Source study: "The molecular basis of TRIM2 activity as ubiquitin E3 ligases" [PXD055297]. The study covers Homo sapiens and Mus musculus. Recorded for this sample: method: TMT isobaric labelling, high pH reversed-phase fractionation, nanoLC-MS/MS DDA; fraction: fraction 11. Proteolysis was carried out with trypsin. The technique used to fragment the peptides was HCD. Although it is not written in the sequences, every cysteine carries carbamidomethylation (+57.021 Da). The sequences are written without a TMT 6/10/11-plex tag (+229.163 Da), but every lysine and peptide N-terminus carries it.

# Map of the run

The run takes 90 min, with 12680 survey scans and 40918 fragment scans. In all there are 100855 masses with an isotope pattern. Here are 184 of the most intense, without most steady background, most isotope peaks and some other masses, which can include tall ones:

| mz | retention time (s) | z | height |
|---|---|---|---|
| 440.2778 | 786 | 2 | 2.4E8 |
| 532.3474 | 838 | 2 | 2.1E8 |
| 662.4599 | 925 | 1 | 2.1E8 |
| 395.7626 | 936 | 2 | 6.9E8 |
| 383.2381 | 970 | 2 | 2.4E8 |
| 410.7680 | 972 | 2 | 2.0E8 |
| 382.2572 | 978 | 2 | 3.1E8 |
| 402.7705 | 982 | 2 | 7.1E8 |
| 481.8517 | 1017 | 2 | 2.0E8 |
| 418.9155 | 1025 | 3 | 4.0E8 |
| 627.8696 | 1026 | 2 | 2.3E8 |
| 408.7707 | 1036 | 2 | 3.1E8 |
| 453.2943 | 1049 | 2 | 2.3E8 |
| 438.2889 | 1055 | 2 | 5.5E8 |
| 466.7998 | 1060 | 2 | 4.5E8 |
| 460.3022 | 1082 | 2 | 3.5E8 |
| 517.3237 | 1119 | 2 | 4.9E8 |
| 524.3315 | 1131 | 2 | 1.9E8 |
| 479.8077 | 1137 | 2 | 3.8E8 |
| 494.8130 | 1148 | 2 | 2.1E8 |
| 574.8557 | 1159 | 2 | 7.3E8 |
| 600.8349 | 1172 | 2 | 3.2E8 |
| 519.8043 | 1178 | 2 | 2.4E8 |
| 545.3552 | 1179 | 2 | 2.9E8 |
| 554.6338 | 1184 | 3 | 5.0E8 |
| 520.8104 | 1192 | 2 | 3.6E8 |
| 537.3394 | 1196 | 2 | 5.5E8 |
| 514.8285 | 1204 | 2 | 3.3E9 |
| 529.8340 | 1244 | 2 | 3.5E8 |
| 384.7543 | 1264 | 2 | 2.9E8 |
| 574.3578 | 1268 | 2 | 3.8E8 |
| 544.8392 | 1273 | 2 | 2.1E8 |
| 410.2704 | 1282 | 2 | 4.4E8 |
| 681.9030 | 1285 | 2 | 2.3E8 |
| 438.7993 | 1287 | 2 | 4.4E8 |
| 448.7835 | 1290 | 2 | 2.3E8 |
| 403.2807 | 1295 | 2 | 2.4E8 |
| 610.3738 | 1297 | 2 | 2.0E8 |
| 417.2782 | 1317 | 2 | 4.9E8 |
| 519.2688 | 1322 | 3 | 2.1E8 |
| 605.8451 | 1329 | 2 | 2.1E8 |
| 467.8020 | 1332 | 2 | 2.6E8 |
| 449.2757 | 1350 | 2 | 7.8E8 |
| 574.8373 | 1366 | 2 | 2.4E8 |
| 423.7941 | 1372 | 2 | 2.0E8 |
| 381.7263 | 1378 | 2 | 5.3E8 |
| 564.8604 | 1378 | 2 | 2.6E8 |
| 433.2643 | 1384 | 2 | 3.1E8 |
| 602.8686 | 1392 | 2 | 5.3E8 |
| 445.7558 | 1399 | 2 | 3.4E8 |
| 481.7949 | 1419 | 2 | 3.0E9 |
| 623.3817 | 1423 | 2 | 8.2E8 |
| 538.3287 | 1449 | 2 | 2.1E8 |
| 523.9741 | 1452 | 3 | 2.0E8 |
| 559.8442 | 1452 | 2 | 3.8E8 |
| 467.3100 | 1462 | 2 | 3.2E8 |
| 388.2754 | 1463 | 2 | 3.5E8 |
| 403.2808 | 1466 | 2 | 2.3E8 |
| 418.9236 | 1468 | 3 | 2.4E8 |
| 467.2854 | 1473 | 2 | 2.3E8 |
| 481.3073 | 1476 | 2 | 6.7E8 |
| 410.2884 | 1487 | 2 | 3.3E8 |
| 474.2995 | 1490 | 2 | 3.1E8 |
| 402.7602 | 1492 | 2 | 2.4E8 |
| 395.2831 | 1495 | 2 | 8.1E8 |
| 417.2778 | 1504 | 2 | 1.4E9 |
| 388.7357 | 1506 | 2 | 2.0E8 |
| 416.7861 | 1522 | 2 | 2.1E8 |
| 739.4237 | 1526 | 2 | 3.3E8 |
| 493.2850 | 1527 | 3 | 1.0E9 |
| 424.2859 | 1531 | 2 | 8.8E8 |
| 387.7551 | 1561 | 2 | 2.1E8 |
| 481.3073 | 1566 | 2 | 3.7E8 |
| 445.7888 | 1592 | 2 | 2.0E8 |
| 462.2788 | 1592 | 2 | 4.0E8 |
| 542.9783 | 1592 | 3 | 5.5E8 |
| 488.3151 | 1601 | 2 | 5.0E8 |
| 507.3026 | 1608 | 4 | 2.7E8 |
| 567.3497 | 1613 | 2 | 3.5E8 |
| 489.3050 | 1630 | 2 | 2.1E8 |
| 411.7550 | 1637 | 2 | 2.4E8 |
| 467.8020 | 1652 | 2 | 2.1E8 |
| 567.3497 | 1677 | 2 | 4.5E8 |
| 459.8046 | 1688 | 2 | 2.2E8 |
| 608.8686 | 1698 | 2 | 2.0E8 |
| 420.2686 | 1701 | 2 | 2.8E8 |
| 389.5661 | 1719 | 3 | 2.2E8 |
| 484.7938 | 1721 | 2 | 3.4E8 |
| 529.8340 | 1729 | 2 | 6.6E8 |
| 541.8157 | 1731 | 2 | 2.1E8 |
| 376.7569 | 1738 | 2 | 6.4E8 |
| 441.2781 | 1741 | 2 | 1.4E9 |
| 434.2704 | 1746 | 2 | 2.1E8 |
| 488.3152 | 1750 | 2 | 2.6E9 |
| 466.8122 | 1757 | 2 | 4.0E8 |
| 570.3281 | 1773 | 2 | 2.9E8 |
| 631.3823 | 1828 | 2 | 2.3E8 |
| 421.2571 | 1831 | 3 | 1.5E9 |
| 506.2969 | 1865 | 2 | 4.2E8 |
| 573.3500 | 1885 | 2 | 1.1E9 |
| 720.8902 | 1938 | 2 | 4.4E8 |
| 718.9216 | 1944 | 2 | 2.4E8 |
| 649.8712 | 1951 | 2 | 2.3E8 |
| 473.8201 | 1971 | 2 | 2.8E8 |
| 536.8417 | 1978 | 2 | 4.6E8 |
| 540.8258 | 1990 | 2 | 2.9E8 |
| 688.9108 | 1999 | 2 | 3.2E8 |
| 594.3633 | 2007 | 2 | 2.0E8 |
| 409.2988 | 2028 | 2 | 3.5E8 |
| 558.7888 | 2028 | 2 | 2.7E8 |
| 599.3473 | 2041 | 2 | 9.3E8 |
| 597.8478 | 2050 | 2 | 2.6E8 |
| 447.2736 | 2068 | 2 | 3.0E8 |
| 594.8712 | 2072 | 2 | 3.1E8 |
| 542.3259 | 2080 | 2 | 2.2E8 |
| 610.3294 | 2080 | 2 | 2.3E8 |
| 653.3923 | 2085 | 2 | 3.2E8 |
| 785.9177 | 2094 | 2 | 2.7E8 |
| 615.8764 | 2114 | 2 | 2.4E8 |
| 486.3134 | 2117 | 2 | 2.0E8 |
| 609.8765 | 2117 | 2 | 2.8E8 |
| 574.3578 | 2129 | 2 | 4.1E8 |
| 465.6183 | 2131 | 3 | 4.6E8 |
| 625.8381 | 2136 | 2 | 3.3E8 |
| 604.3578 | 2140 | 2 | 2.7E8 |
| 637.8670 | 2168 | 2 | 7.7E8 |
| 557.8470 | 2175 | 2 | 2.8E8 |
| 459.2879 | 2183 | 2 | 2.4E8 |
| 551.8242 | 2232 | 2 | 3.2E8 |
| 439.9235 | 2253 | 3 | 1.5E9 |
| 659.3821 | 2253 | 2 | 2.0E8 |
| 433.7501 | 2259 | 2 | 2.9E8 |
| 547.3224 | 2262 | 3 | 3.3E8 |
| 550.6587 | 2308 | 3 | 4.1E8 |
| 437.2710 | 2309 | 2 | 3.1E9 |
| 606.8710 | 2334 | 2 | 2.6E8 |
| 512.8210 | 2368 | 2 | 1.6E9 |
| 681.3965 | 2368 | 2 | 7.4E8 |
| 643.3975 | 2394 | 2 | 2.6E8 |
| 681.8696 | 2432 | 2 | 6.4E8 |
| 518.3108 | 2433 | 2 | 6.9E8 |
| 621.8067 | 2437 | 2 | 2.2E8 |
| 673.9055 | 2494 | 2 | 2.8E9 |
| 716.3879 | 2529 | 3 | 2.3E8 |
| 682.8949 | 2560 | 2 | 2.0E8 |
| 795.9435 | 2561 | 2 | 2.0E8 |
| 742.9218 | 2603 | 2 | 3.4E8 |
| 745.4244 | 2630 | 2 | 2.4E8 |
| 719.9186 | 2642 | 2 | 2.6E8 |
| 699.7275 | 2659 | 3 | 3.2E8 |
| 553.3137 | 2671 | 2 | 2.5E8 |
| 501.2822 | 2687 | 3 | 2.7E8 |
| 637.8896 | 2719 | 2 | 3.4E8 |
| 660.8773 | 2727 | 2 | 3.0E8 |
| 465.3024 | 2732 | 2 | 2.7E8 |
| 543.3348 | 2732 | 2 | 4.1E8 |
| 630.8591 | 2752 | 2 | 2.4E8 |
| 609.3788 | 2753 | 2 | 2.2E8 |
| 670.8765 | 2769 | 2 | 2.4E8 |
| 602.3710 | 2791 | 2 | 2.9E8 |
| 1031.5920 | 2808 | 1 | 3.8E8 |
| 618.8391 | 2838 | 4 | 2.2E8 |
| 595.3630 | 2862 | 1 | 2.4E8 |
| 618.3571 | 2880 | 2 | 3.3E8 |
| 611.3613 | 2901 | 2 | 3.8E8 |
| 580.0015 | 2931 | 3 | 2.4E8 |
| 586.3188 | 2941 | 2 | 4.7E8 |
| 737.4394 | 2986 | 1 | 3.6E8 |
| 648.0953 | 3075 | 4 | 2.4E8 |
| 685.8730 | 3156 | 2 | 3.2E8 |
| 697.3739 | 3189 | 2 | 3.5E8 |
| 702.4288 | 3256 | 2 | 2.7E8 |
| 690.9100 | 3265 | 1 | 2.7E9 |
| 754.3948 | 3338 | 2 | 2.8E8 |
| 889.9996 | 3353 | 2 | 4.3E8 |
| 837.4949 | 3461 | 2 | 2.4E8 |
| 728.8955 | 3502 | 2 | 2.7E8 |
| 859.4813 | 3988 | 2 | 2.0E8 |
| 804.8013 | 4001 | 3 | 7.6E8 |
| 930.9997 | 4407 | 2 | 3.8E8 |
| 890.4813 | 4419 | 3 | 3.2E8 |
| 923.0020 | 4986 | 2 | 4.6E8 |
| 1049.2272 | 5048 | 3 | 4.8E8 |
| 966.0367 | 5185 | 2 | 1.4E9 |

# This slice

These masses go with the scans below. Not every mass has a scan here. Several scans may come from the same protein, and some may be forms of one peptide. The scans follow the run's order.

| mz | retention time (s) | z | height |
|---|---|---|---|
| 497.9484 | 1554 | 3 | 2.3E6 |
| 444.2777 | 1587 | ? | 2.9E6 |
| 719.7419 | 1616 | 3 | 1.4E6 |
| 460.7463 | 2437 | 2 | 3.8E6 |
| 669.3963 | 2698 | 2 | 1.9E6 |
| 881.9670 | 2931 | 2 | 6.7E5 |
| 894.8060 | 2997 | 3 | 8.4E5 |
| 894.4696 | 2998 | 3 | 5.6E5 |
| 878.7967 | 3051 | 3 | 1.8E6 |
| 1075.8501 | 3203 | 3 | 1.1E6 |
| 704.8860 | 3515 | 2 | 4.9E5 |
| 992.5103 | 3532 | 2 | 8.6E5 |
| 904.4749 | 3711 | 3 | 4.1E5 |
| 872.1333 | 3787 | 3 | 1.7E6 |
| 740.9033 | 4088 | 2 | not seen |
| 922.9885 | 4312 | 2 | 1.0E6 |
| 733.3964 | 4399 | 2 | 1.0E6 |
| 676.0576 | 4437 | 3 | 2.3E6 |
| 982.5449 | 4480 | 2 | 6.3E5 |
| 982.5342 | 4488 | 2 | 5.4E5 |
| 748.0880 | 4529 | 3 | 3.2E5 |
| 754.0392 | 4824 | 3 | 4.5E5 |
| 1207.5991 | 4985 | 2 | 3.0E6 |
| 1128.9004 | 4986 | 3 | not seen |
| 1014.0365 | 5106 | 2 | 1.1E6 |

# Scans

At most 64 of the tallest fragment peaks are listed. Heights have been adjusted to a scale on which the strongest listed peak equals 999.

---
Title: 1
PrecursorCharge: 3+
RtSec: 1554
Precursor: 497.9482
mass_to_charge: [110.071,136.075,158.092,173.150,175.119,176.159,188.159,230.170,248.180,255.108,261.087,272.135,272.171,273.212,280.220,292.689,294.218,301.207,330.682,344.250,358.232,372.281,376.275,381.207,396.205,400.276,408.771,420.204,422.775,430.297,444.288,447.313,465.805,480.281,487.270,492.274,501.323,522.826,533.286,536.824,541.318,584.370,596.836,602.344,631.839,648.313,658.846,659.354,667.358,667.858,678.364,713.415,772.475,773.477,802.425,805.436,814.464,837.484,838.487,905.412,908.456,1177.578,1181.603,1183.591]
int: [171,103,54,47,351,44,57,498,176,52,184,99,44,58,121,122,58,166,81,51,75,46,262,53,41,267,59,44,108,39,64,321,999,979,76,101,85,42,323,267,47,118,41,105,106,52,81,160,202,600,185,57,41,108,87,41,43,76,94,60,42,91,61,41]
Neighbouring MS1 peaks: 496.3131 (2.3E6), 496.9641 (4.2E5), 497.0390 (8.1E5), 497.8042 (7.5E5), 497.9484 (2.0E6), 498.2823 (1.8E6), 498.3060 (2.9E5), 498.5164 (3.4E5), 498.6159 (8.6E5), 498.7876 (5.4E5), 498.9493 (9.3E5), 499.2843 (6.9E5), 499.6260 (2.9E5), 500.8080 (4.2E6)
Best match: KQEDIMNR
Reliability: secure
From: Nuclear pore complex protein Nup88 (Nup88, Q8CEC0)
Assignments: 158.092 y1-NH3; 175.119 y1; 230.170 tag ion; 272.135 y2-NH3; 294.218 b1(2+); 420.204 y3; 480.281 b4(2+); 492.274 precursor-NH3(3+); 533.286 y4; 536.824 b5(2+); 602.344 b6(2+); 648.313 y5; 905.412 y7

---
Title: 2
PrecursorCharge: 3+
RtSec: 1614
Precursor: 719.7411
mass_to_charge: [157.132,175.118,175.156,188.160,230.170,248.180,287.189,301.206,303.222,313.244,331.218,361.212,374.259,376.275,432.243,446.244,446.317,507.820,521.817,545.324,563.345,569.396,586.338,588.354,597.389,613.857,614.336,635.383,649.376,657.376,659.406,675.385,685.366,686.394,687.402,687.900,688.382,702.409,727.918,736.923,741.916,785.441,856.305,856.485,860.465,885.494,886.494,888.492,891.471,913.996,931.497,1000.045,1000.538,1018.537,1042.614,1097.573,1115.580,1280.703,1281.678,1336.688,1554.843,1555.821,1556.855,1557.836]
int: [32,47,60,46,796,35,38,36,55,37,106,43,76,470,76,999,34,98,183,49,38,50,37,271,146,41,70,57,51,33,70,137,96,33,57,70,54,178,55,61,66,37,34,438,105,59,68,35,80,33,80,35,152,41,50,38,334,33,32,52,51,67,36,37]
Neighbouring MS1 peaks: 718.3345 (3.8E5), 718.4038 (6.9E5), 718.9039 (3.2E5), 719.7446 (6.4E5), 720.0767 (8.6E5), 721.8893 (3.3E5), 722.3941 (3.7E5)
Best match: TDPAAKPSAGQSPDK
Reliability: secure
From: Transcription factor SOX-11 (Sox11, Q7M6Y2)
Assignments: 230.170 tag ion; 303.222 a1; 331.218 b1; 376.275 y1; 446.244 b2; 521.817 b6(2+); 586.338 a4; 588.354 y3; 597.389 int(PAAK); 613.857 b8(2+); 614.336 b4; 649.376 b9(2+); 657.376 y4-H2O; 675.385 y4; 685.366 b5; 727.918 y10-H2O(2+); 736.923 y10(2+); 741.916 b11(2+); 785.441 b12(2+); 856.485 y13(2+); 860.465 y6; 891.471 b14(2+); 913.996 y14(2+); 931.497 y7; 1018.537 y8; 1042.614 b6; 1097.573 y9-H2O; 1115.580 y9; 1280.703 b9-NH3

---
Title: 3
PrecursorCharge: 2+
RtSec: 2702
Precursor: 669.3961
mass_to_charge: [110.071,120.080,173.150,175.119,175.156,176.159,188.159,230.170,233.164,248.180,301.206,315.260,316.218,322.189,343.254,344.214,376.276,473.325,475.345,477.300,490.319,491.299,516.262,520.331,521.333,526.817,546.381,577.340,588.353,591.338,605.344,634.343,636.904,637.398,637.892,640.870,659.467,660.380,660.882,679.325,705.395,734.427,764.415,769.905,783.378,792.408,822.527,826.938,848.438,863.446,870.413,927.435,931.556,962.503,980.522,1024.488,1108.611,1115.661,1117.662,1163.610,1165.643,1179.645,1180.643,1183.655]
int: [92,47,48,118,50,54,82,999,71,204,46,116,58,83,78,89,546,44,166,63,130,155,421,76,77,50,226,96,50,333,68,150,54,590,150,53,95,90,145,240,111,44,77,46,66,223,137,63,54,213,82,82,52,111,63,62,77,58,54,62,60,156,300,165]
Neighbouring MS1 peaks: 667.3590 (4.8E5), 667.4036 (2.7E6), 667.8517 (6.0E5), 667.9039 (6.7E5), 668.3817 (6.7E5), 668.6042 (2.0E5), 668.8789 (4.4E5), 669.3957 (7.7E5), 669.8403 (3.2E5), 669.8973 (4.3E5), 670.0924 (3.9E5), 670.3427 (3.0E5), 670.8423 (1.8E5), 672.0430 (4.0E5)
Best match: NGDYIAVK
Reliability: secure
From: M-phase phosphoprotein 8 (Mphosph8, Q3TYA6)
Assignments: 230.170 tag ion; 316.218 a1; 344.214 b1; 376.276 y1; 475.345 y2; 516.262 b3; 546.381 y3; 659.467 y4; 660.882 precursor-NH3(2+); 679.325 b4; 764.415 a5; 792.408 b5; 822.527 y5; 863.446 b6

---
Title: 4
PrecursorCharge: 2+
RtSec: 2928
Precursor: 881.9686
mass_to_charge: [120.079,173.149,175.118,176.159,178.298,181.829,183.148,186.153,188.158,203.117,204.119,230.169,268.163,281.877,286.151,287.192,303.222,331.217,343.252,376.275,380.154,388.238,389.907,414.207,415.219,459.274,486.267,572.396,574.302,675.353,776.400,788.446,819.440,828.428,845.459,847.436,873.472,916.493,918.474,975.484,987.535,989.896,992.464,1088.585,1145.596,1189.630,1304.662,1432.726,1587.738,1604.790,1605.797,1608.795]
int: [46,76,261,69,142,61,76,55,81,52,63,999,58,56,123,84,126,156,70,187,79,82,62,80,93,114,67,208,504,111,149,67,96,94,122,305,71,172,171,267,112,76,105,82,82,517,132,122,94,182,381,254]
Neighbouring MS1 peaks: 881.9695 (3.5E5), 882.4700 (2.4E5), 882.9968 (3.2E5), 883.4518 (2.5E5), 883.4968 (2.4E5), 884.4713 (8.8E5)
Best match: TGADTTAAGPLFQQR
Reliability: secure
From: Polyglutamine-binding protein 1 (Pqbp1, Q91VJ5)
Assignments: 120.079 immonium F; 175.118 y1; 230.169 tag ion; 286.151 y2-NH3; 303.222 a1; 331.217 b1; 388.238 b2; 414.207 y3-NH3; 459.274 b3; 486.267 int(PLFQ); 574.302 b4; 675.353 b5; 776.400 b6; 788.446 y6; 819.440 a7; 828.428 y7-NH3; 845.459 y7; 847.436 b7; 916.493 y8; 918.474 b8; 975.484 b9; 987.535 y9; 1088.585 y10; 1189.630 y11; 1304.662 y12; 1432.726 y14

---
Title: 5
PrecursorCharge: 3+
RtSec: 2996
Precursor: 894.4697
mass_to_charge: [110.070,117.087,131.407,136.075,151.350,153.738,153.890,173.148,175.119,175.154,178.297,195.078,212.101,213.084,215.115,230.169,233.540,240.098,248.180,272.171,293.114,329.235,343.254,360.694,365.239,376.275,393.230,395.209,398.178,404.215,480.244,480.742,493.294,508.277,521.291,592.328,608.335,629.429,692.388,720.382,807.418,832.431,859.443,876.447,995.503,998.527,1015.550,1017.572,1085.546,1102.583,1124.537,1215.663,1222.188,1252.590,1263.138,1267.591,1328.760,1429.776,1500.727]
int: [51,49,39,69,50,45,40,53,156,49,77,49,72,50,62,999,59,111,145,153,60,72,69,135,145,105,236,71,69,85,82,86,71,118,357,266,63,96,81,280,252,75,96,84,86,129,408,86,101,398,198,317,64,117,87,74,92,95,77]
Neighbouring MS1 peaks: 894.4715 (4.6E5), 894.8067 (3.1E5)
Best match: YQAQSSTEQTLLSPCEKPR
Reliability: secure
From: E3 ubiquitin-protein ligase TRIM41 (Trim41, Q5NCC3)
Assignments: 136.075 immonium Y; 175.119 y1; 230.169 tag ion; 272.171 y2; 365.239 a1; 393.230 b1; 493.294 a2; 508.277 y6(2+); 521.291 b2; 592.328 b3; 608.335 y8(2+); 629.429 y3; 692.388 a4; 720.382 b4; 807.418 b5; 876.447 b6-H2O; 995.503 b7; 998.527 y6-NH3; 1015.550 y6; 1085.546 y7-NH3; 1102.583 y7; 1124.537 b8; 1215.663 y8; 1252.590 b9; 1328.760 y9; 1429.776 y10

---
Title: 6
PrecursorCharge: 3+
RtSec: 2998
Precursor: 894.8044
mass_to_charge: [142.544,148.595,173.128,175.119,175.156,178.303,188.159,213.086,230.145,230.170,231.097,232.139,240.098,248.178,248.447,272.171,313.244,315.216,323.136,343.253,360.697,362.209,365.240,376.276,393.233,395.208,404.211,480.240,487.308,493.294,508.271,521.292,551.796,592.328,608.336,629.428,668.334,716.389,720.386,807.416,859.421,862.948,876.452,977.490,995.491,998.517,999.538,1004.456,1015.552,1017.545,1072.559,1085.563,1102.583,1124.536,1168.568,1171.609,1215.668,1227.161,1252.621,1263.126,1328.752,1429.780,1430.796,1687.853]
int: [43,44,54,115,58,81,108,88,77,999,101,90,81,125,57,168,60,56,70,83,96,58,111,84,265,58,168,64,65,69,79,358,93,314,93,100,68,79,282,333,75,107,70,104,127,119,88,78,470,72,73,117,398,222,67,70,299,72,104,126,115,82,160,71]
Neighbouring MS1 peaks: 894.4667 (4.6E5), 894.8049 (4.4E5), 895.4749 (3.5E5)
Best match: YQAQSSTEQTLLSPCEKPR isolated at M+1
Reliability: secure
From: E3 ubiquitin-protein ligase TRIM41 (Trim41, Q5NCC3)
Assignments: 175.119 y1; 213.086 int(TE-H2O); 230.170 tag ion; 231.097 int(TE); 272.171 y2; 315.216 y3(2+); 365.240 a1; 393.233 b1; 487.308 int(EK); 493.294 a2; 521.292 b2; 551.796 y7(2+); 592.328 b3; 608.336 y8(2+); 629.428 y3; 720.386 b4; 807.416 b5; 977.490 b7-H2O; 995.491 b7; 998.517 y6-NH3; 1015.552 y6; 1085.563 y7-NH3; 1102.583 y7; 1124.536 b8; 1215.668 y8; 1328.752 y9

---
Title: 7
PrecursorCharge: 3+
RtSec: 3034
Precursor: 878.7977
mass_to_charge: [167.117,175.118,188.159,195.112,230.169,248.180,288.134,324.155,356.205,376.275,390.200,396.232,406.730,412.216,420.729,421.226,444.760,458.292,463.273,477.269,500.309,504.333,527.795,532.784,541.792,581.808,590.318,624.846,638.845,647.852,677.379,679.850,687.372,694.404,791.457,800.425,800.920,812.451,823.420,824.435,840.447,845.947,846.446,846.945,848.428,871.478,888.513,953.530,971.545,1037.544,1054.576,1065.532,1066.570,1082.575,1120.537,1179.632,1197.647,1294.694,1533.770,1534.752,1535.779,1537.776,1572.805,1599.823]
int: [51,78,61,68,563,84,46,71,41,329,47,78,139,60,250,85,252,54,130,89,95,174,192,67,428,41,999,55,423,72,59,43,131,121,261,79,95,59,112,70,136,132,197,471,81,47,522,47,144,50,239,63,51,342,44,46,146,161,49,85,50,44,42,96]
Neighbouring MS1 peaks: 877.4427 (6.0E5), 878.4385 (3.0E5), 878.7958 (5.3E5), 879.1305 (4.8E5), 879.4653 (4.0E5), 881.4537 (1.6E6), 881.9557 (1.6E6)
Best match: GGRPNEIEPPPPEM(+15.99)PPW(+3.99)QK
Reliability: probable
From: Protein FAM98A (Fam98a, Q3TJZ6) (or a close relative)
Assignments: 167.117 int(PP-CO); 195.112 int(PP); 230.169 tag ion; 288.134 int(PW(+3.99)); 324.155 int(EPP); 356.205 b5(2+); 376.275 y1; 396.232 y4(2+); 412.216 b6-NH3(2+); 420.729 b6(2+); 444.760 y5(2+); 477.269 b7(2+); 500.309 b3; 504.333 y2; 532.784 b8-H2O(2+); 541.792 b8(2+); 581.808 b9-NH3(2+); 590.318 b9(2+); 638.845 b10(2+); 647.852 y9-CH4SO(2+); 677.379 y3-NH3; 679.850 y9(2+); 687.372 b11(2+); 694.404 y3; 791.457 y4; 800.425 b13(2+); 800.920 b13(2+) 13C; 812.451 a6; 823.420 b6-NH3; 840.447 b6; 871.478 y5-NH3; 888.513 y5; 953.530 b7; 971.545 y6-CH4SO; 1054.576 a8; 1082.575 b8; 1179.632 b9; 1197.647 y8-CH4SO; 1294.694 y9-CH4SO; 1535.779 y11-NH3; 1599.823 b13

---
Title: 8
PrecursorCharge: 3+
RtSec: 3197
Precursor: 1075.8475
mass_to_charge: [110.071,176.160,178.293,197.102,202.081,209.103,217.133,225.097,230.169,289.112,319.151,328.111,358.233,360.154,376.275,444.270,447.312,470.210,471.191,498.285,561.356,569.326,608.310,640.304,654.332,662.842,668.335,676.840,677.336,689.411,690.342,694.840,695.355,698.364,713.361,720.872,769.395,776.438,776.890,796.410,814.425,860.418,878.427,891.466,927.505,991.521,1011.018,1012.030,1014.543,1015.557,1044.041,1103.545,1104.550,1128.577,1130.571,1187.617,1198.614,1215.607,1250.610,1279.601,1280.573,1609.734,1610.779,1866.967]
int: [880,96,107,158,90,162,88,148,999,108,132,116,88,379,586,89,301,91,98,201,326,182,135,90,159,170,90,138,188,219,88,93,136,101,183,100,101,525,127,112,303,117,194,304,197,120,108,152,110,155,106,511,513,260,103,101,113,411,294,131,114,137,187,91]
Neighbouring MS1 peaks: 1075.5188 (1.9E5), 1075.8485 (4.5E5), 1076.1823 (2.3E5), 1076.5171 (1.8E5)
Best match: no reliable match

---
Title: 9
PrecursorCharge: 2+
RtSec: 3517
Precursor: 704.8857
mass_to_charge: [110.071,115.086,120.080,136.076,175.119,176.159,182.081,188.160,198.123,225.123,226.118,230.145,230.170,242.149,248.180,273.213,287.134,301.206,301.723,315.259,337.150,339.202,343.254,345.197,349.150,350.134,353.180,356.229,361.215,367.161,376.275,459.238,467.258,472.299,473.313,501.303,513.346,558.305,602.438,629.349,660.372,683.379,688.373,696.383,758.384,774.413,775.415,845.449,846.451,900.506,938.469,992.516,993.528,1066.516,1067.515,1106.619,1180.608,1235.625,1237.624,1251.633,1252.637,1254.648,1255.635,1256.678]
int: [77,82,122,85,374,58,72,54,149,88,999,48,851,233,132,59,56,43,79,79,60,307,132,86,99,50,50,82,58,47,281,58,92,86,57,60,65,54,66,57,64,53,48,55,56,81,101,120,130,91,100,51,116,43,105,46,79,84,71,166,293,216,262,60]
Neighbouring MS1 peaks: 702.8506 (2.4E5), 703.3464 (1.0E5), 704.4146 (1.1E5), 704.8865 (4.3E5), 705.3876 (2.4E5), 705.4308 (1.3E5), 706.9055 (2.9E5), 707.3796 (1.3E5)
Best match: LESTNAFLER
Reliability: secure
From: M-phase phosphoprotein 8 (Mphosph8, Q3TYA6)
Assignments: 120.080 immonium F; 175.119 y1; 230.170 tag ion; 287.134 y2-NH3; 315.259 a1; 343.254 b1; 472.299 b2; 660.372 b4; 696.383 precursor-NH3(2+); 774.413 b5; 845.449 b6; 846.451 b6 13C; 992.516 b7; 1066.516 y9

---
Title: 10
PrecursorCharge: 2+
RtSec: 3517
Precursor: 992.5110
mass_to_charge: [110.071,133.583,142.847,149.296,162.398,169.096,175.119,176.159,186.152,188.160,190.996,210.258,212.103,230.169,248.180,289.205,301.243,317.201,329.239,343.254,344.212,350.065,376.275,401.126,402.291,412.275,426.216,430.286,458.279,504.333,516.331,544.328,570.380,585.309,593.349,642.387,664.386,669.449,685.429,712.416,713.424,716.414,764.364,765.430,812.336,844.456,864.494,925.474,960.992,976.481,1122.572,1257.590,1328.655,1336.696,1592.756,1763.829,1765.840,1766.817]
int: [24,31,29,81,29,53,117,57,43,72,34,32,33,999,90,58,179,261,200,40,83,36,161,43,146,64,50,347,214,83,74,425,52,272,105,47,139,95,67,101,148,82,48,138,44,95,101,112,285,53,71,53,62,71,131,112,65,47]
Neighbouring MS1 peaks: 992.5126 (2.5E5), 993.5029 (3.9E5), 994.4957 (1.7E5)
Best match: unassigned

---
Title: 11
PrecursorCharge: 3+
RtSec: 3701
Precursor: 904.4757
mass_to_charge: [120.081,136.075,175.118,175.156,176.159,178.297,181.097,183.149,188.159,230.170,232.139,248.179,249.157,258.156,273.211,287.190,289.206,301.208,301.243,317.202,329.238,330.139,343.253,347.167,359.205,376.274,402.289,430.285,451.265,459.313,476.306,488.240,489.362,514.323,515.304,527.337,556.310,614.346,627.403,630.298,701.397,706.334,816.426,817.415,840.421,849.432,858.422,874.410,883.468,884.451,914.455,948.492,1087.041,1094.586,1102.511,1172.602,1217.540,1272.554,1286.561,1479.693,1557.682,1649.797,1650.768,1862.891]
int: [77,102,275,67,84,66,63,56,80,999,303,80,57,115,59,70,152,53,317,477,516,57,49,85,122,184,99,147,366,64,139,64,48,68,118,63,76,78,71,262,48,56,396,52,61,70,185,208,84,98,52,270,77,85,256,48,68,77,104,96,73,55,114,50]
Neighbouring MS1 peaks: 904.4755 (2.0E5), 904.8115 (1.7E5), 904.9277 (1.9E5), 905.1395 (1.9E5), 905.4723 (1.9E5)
Best match: SPISSDPTASVTNNPILSADRPSR
Reliability: probable
From: Mediator of RNA polymerase II transcription subunit 1 (Med1, Q925J9)
Assignments: 175.118 y1; 230.170 tag ion; 258.156 y4(2+); 289.206 a1; 317.202 b1; 330.139 int(TNN); 359.205 y3; 515.304 y4; 527.337 b3; 556.310 y10(2+); 701.397 b5; 816.426 b6; 883.468 y8-H2O; 884.451 y8-NH3; 948.492 y18(2+); 1094.586 y10-NH3; 1172.602 b10

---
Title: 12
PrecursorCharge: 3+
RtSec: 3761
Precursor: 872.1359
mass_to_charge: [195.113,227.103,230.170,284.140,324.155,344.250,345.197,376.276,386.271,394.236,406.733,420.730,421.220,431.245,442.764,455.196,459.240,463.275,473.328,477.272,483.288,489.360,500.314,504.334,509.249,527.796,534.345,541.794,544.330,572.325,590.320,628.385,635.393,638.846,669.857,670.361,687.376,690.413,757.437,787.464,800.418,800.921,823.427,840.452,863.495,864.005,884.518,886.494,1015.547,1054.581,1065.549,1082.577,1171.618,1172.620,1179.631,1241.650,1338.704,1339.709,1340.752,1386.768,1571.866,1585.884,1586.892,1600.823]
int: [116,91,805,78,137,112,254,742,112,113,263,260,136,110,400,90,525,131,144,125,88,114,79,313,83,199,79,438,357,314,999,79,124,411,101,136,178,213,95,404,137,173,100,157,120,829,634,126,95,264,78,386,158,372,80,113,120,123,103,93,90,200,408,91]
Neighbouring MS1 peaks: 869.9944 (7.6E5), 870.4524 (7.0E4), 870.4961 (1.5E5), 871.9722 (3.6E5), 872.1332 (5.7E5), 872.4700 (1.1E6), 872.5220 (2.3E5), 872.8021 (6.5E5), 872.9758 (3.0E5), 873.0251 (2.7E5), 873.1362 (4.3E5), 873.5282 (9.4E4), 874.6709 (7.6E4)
Against scan 7, this peptide measures about 19.99 Da lighter. Recurring here: that scan's b8(2+), b9, b9(2+), b10(2+), b11(2+), b13(2+), y1 and y2. Shifted by that mass, divided by the ion's charge: that scan's y9(2+) to 669.857.
Best match: GGRPNEIEPPPPEMPPWQK
Reliability: secure
From: Protein FAM98A (Fam98a, Q3TJZ6) (or a close relative)
Assignments: 195.113 int(PP); 227.103 int(EP); 230.170 tag ion; 284.140 int(PW); 324.155 int(EPP); 376.276 y1; 394.236 y4(2+); 420.730 b6(2+); 442.764 y5(2+); 455.196 int(PPEM); 477.272 b7(2+); 483.288 b3-NH3; 500.314 b3; 504.334 y2; 509.249 int(PPWQ); 541.794 b8(2+); 590.320 b9(2+); 638.846 b10(2+); 669.857 y9(2+); 670.361 y9(2+) 13C; 687.376 b11(2+); 690.413 y3; 787.464 y4; 800.418 b13(2+); 800.921 b13(2+) 13C; 823.427 b6-NH3; 840.452 b6; 884.518 y5; 1054.581 a8; 1065.549 b8-NH3; 1082.577 b8; 1179.631 b9; 1241.650 y8; 1338.704 y9; 1339.709 y9 13C

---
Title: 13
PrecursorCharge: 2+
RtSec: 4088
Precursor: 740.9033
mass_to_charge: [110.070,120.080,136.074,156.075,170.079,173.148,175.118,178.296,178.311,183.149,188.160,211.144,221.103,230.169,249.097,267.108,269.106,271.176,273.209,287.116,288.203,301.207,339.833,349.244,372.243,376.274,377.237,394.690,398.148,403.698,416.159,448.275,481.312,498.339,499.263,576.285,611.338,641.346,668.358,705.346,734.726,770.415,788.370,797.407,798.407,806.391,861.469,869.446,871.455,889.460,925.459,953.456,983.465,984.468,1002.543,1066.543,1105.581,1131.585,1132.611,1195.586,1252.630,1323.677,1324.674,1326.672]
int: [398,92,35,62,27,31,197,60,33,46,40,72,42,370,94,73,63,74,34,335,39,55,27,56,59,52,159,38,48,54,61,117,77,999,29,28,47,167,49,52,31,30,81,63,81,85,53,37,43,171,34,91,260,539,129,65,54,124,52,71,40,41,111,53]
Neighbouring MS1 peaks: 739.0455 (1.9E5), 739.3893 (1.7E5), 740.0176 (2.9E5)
Best match: FAYGEADPLIR
Reliability: secure
From: Tubulin--tyrosine ligase-like protein 12 (Ttll12, Q3UDE2)
Assignments: 120.080 immonium F; 136.074 immonium Y; 175.118 y1; 230.169 tag ion; 271.176 y2-NH3; 288.203 y2; 349.244 a1; 377.237 b1; 448.275 b2; 481.312 y4-NH3; 498.339 y4; 611.338 b3; 668.358 b4; 797.407 b5; 983.465 b7

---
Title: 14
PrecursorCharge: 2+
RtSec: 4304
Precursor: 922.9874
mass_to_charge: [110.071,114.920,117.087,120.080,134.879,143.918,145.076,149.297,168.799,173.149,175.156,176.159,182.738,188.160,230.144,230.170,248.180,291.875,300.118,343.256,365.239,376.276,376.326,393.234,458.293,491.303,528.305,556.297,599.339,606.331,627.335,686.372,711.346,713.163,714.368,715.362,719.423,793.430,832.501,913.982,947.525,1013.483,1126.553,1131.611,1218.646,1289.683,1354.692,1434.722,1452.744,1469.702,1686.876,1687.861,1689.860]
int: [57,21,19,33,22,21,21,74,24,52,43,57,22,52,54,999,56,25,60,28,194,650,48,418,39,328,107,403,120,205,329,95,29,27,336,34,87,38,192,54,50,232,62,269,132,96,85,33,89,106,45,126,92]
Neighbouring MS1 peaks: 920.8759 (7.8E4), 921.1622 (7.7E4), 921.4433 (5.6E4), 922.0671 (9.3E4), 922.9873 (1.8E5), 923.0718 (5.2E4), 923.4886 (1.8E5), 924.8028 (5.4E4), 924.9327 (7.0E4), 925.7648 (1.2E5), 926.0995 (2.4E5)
Best match: YYASPSDLLDDK
Reliability: secure
From: Mediator of RNA polymerase II transcription subunit 1 (Med1, Q925J9)
Assignments: 230.170 tag ion; 300.118 int(PSD); 365.239 a1; 376.276 y1; 393.234 b1; 491.303 y2; 528.305 a2; 556.297 b2; 599.339 a3; 606.331 y3; 627.335 b3; 686.372 a4; 714.368 b4; 832.501 y5; 913.982 precursor-H2O(2+); 947.525 y6; 1013.483 b7; 1126.553 b8; 1131.611 y8; 1218.646 y9; 1289.683 y10; 1434.722 y11-H2O; 1452.744 y11; 1469.702 b11

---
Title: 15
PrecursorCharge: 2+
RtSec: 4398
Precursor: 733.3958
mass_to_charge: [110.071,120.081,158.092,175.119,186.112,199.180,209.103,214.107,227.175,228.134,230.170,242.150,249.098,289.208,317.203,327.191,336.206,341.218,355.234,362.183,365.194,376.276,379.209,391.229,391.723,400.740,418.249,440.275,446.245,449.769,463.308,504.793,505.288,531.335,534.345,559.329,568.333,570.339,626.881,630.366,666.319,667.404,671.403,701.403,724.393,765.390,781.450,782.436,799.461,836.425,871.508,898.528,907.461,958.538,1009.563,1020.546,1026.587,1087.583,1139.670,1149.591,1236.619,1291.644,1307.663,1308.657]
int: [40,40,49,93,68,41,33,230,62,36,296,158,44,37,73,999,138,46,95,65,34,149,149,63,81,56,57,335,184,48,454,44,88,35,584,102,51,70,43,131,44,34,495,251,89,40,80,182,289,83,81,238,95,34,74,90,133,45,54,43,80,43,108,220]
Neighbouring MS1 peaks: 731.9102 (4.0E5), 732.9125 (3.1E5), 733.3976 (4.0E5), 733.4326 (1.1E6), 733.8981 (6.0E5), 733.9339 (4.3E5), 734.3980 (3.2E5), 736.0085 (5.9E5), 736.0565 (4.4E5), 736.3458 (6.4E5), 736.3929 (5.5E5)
Best match: SELAAVASEFGR
Reliability: secure
From: E3 ubiquitin-protein ligase TRIM41 (Trim41, Q5NCC3)
Assignments: 120.081 immonium F; 158.092 y1-NH3; 175.119 y1; 230.170 tag ion; 242.150 int(AAV); 289.208 a1; 317.203 b1; 355.234 int(LAAV); 362.183 y3-NH3; 379.209 y3; 418.249 a2; 446.245 b2; 531.335 a3; 559.329 b3; 630.366 b4; 666.319 y6; 701.403 b5; 724.393 precursor-H2O(2+); 765.390 y7; 836.425 y8; 871.508 b7; 907.461 y9; 958.538 b8; 1020.546 y10; 1087.583 b9; 1149.591 y11

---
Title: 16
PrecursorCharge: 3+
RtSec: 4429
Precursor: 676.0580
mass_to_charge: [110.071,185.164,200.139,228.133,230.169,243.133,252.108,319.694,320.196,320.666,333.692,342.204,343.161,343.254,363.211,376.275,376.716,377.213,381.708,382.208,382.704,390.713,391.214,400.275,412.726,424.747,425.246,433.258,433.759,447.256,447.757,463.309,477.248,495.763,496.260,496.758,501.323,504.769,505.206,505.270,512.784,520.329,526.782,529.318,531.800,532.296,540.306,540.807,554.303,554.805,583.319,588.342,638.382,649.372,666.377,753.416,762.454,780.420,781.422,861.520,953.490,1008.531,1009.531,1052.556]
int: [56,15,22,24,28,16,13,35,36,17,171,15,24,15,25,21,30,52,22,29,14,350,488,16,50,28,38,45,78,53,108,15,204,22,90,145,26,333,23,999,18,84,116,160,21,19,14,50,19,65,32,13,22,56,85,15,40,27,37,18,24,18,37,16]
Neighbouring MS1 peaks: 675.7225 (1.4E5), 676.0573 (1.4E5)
Best match: THDGLAEVLVLEGSK
Reliability: secure
From: APC membrane recruitment protein 2 (Amer2, Q8CCJ4)
Assignments: 110.071 immonium H; 230.169 tag ion; 320.666 b4(2+); 376.275 y1; 412.726 b6(2+); 463.309 y2; 477.248 b7(2+); 520.329 y3; 526.782 b8(2+); 583.319 b9(2+); 649.372 y4; 753.416 b5; 762.454 y5; 861.520 y6; 953.490 b7; 1052.556 b8

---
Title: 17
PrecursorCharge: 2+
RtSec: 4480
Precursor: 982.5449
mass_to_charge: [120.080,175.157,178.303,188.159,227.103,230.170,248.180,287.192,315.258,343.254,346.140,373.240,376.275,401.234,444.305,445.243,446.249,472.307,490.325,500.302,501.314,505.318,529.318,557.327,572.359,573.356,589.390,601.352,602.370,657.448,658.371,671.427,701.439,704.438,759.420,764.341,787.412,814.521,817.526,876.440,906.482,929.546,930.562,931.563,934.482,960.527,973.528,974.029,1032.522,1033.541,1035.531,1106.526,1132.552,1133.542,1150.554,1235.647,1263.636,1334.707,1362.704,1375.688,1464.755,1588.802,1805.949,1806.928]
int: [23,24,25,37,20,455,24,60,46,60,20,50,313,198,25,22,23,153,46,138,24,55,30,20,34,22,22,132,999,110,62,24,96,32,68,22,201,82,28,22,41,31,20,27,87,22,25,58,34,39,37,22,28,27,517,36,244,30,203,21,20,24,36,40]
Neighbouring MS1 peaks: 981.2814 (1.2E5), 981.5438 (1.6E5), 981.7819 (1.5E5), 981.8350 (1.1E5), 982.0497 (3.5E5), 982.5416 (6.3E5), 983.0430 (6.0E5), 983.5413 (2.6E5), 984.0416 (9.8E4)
Best match: GNVTGEFTDLVPEK
Reliability: secure
From: Activator of 90 kDa heat shock protein ATPase homolog 1 (Ahsa1, Q8BK64)
Assignments: 120.080 immonium F; 227.103 int(PE); 230.170 tag ion; 287.192 b1; 373.240 a2; 376.275 y1; 401.234 b2; 472.307 a3; 500.302 b3; 505.318 y2; 573.356 a4; 601.352 b4; 602.370 y3; 658.371 b5; 701.439 y4; 759.420 a6; 787.412 b6; 814.521 y5; 906.482 a7; 929.546 y6; 934.482 b7; 973.528 precursor-H2O(2+); 974.029 precursor-NH3(2+); 1035.531 b8; 1132.552 b9-H2O; 1150.554 b9; 1235.647 a10; 1263.636 b10; 1334.707 a11; 1362.704 b11; 1588.802 b13

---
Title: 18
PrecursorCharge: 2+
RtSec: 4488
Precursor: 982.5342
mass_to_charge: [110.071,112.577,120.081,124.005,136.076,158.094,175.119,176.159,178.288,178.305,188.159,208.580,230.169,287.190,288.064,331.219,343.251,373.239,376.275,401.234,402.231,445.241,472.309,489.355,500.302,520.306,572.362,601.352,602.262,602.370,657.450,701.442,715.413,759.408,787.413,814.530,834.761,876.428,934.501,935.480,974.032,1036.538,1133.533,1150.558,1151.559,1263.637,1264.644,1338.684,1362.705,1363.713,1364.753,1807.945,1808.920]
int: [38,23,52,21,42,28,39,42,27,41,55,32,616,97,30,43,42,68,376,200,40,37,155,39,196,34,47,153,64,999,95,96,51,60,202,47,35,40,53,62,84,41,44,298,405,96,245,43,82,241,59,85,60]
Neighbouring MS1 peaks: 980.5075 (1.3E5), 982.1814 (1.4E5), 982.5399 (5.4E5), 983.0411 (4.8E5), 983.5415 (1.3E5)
The same precursor as scan 17 and at about the same time. The peaks in common include scan 17's b6, b9, b10, b11, y1, y3, y4 and y5.
Best match: GNVTGEFTDLVPEK
Reliability: probable
From: Activator of 90 kDa heat shock protein ATPase homolog 1 (Ahsa1, Q8BK64)
Assignments: 120.081 immonium F; 230.169 tag ion; 287.190 b1; 373.239 a2; 376.275 y1; 401.234 b2; 472.309 a3; 500.302 b3; 601.352 b4; 602.370 y3; 701.442 y4; 787.413 b6; 814.530 y5; 974.032 precursor-NH3(2+); 1133.533 b9-NH3; 1150.558 b9; 1151.559 b9 13C; 1263.637 b10; 1362.705 b11; 1363.713 y10

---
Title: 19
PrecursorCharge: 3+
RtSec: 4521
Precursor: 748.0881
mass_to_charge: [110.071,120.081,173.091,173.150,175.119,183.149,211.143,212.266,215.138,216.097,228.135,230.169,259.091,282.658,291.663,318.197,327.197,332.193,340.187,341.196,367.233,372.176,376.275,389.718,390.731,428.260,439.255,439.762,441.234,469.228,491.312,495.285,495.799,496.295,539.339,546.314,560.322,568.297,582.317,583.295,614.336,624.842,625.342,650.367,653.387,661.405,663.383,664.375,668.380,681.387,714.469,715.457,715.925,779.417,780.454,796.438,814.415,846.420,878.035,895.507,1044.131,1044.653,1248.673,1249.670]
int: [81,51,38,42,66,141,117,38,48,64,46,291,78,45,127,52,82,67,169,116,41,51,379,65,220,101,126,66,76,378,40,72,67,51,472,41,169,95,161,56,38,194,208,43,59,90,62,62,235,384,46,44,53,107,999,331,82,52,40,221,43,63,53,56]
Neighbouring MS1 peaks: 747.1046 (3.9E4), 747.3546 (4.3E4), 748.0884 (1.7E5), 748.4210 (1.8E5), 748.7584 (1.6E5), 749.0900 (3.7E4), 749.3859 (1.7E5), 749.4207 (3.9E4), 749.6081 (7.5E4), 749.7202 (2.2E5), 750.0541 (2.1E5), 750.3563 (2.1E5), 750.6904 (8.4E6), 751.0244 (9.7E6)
Best match: QHSVVPLEEVVQEYK
Reliability: secure
From: E3 ubiquitin-protein ligase TRIM41 (Trim41, Q5NCC3)
Assignments: 110.071 immonium H; 183.149 int(PL-CO); 211.143 int(PL); 228.135 int(VQ); 230.169 tag ion; 259.091 int(EE); 282.658 b3-H2O(2+); 291.663 b3(2+); 332.193 b4-H2O(2+); 340.187 int(PLE); 341.196 b4(2+); 372.176 int(LEE); 376.275 y1; 389.718 y4-H2O(2+); 390.731 b5(2+); 439.255 b6(2+); 469.228 int(PLEE); 495.285 b2; 495.799 b7(2+); 539.339 y2; 560.322 b8(2+); 568.297 int(PLEEV); 582.317 b3; 624.842 b9(2+); 625.342 b9(2+) 13C; 650.367 y3-H2O; 653.387 a4; 668.380 y3; 681.387 b4; 779.417 y4-NH3; 780.454 b5; 796.438 y4; 895.507 y5; 1248.673 b9; 1249.670 b9 13C

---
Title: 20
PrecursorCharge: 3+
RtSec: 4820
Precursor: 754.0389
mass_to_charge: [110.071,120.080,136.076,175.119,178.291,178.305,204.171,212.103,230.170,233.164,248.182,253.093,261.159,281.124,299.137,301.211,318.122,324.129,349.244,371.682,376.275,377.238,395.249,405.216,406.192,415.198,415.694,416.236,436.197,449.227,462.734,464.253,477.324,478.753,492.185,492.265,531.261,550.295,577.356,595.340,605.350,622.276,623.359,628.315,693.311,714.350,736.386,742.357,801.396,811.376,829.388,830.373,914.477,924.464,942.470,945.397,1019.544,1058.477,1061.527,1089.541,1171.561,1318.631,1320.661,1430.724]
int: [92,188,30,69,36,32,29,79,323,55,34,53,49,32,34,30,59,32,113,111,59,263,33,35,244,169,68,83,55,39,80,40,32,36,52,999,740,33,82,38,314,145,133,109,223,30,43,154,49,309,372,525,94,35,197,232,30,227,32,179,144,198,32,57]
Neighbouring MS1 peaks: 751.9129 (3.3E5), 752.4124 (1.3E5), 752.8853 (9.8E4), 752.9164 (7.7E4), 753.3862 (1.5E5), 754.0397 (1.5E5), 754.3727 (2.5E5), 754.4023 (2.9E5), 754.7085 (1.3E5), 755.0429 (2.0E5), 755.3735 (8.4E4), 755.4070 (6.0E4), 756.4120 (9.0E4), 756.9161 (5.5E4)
Best match: ADDPNSIFLIDHAWTCR
Reliability: secure
From: Tubulin--tyrosine ligase-like protein 12 (Ttll12, Q3UDE2)
Assignments: 110.071 immonium H; 120.080 immonium F; 175.119 y1; 212.103 int(PN); 230.170 tag ion; 233.164 int(IF-CO); 253.093 int(DH); 261.159 int(IF); 281.124 int(PNS-H2O); 299.137 int(PNS); 301.211 b1; 318.122 y2-NH3; 324.129 int(DHA); 415.694 y6(2+); 416.236 b2; 436.197 y3; 531.261 b3; 622.276 y4; 628.315 b4; 693.311 y5; 742.357 b5; 801.396 a6; 811.376 b6-H2O; 829.388 b6; 830.373 y6; 914.477 a7; 924.464 b7-H2O; 942.470 b7; 945.397 y7; 1058.477 y8; 1089.541 b8; 1171.561 y9; 1318.631 y10; 1430.724 b11

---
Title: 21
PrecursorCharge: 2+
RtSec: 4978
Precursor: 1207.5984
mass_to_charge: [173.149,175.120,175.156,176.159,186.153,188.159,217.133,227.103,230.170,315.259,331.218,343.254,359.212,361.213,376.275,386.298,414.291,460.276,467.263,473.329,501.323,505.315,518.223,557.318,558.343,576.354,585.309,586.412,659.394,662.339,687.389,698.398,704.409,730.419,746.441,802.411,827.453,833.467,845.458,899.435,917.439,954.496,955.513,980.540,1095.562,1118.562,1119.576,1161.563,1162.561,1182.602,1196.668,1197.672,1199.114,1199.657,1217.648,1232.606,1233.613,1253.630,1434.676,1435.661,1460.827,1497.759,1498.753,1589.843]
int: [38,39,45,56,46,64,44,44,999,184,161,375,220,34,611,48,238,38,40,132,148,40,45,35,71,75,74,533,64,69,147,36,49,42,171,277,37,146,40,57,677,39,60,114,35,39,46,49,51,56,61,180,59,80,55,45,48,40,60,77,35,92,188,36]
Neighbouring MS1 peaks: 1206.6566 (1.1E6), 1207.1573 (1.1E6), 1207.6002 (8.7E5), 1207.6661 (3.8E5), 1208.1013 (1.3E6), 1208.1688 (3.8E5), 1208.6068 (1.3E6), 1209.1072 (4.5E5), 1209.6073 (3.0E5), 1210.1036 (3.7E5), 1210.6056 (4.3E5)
Best match: LASGEDDPFASDFSCPIK
Reliability: secure
From: Nuclear pore complex protein Nup88 (Nup88, Q8CEC0)
Assignments: 230.170 tag ion; 315.259 a1; 343.254 b1; 376.275 y1; 386.298 a2; 414.291 b2; 473.329 a3; 501.323 b3; 518.223 int(PFASD); 558.343 b4; 586.412 y3; 659.394 a5; 687.389 b5; 746.441 y4; 802.411 b6; 833.467 y5; 899.435 b7-H2O; 917.439 b7; 980.540 y6; 1095.562 y7; 1161.563 b9; 1162.561 b9 13C; 1182.602 y8; 1232.606 b10; 1233.613 b10 13C; 1253.630 y9; 1497.759 y11

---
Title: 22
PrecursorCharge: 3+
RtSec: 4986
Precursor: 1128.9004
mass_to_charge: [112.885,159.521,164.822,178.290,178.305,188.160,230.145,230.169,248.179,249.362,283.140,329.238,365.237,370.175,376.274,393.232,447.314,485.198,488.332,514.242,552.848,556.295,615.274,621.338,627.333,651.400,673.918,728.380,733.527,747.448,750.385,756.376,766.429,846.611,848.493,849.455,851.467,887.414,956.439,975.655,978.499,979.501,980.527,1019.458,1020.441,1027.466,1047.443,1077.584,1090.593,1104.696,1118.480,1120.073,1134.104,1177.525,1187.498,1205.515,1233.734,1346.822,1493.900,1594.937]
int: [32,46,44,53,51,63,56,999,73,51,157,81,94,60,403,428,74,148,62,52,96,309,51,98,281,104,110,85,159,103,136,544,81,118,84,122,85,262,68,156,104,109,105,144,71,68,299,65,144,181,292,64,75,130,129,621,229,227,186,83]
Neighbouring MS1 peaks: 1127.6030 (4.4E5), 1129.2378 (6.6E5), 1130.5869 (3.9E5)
Best match: YYAEMCASPGQSDTTFLEEELKK
Reliability: secure
From: Glucose 1,6-bisphosphate synthase (Pgm2l1, Q8CAA7)
Assignments: 230.169 tag ion; 283.140 int(PGQ); 365.237 a1; 376.274 y1; 393.232 b1; 485.198 int(PGQSD); 488.332 y4(2+); 552.848 y5(2+); 556.295 b2; 627.333 b3; 673.918 y7(2+); 728.380 a4; 733.527 y2; 747.448 y8(2+); 756.376 b4; 846.611 y3; 848.493 y10(2+); 887.414 b5; 975.655 y4; 1047.443 b6; 1090.593 y15(2+); 1104.696 y5; 1118.480 b7; 1134.104 y16(2+); 1177.525 a8; 1187.498 b8-H2O; 1205.515 b8; 1233.734 y6; 1346.822 y7; 1493.900 y8; 1594.937 y9

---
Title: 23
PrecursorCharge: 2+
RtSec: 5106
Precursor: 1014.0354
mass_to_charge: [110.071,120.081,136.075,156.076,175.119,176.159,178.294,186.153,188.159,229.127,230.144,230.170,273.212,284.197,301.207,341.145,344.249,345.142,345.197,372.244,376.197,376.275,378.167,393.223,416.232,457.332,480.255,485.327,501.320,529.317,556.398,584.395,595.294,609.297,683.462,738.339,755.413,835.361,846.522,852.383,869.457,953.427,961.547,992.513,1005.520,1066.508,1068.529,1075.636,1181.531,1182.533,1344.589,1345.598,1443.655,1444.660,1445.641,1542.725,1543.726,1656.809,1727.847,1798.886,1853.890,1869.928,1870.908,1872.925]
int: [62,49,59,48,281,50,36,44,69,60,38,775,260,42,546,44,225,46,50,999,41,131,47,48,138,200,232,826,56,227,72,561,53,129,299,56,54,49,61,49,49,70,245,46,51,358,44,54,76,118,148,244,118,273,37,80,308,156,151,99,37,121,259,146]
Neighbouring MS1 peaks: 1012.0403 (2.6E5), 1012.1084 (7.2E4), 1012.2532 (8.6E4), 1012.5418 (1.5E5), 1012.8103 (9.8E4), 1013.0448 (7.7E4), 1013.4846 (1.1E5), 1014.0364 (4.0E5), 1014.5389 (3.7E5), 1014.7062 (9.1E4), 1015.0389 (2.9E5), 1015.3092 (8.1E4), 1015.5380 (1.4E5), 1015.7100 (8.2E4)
Best match: AAIVVYDITNEESFAR
Reliability: secure
From: Ras-related protein Rab-5A (Rab5a, Q9CQD1)
Assignments: 120.081 immonium F; 136.075 immonium Y; 175.119 y1; 229.127 y2-NH3; 230.170 tag ion; 273.212 a1; 284.197 int(AIV); 301.207 b1; 344.249 a2; 345.142 int(TNE); 372.244 b2; 376.197 y3-NH3; 378.167 int(VYD); 393.223 y3; 457.332 a3; 480.255 y4; 485.327 b3; 556.398 a4; 584.395 b4; 609.297 y5; 683.462 b5; 738.339 y6; 835.361 y7-NH3; 846.522 b6; 852.383 y7; 953.427 y8; 961.547 b7; 1005.520 precursor-NH3(2+); 1066.508 y9; 1181.531 y10; 1344.589 y11; 1443.655 y12; 1542.725 y13

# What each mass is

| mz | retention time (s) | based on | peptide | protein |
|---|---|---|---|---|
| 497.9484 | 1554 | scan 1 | KQEDIMNR | Nup88 |
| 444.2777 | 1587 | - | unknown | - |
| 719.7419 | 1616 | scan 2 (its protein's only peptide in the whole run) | TDPAAKPSAGQSPDK | Sox11 (rests on one peptide) |
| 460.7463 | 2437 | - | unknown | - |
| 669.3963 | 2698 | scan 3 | NGDYIAVK | Mphosph8 |
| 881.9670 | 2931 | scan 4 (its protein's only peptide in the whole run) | TGADTTAAGPLFQQR | Pqbp1 (rests on one peptide) |
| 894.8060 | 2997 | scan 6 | YQAQSSTEQTLLSPCEKPR isolated at M+1 | Trim41 |
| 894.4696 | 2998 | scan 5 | YQAQSSTEQTLLSPCEKPR | Trim41 |
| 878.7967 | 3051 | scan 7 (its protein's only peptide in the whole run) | GGRPNEIEPPPPEM(+15.99)PPW(+3.99)QK | Fam98a (or a close relative) (rests on one peptide) |
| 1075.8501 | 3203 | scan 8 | unknown | - |
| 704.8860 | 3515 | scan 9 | LESTNAFLER | Mphosph8 |
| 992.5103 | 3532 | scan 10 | unknown | - |
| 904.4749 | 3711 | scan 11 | SPISSDPTASVTNNPILSADRPSR | Med1 |
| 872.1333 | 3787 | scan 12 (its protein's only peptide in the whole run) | GGRPNEIEPPPPEMPPWQK | Fam98a (or a close relative) (rests on one peptide) |
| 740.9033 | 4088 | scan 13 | FAYGEADPLIR | Ttll12 |
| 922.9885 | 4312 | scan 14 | YYASPSDLLDDK | Med1 |
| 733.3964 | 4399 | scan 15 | SELAAVASEFGR | Trim41 |
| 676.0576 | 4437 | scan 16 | THDGLAEVLVLEGSK | Amer2 |
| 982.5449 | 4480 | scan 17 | GNVTGEFTDLVPEK | Ahsa1 |
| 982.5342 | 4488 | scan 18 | GNVTGEFTDLVPEK | Ahsa1 |
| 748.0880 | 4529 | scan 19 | QHSVVPLEEVVQEYK | Trim41 |
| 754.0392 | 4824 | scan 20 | ADDPNSIFLIDHAWTCR | Ttll12 |
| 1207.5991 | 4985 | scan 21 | LASGEDDPFASDFSCPIK | Nup88 |
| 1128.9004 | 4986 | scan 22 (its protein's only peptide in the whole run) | YYAEMCASPGQSDTTFLEEELKK | Pgm2l1 (rests on one peptide) |
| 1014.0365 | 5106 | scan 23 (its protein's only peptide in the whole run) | AAIVVYDITNEESFAR | Rab5a (rests on one peptide) |

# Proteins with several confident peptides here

- Scans 1 and 21: 2 peptides of Nuclear pore complex protein Nup88 (Nup88, Q8CEC0). These scans cover residues 378-395 and 644-651 of its 753 residues.
- Scans 3 and 9: 2 peptides of M-phase phosphoprotein 8 (Mphosph8, Q3TYA6). These scans cover residues 346-355 and 574-581 of its 858 residues.
- Scans 5, 6, 15 and 19: 3 peptides of E3 ubiquitin-protein ligase TRIM41 (Trim41, Q5NCC3). These scans cover residues 257-271, 308-319 and 559-577 of its 630 residues.
- Scans 11 and 14: 2 peptides of Mediator of RNA polymerase II transcription subunit 1 (Med1, Q925J9). These scans cover residues 224-235 and 1530-1553 of its 1575 residues.
- Scans 13 and 20: 2 peptides of Tubulin--tyrosine ligase-like protein 12 (Ttll12, Q3UDE2). These scans cover residues 106-122 and 237-247 of its 639 residues.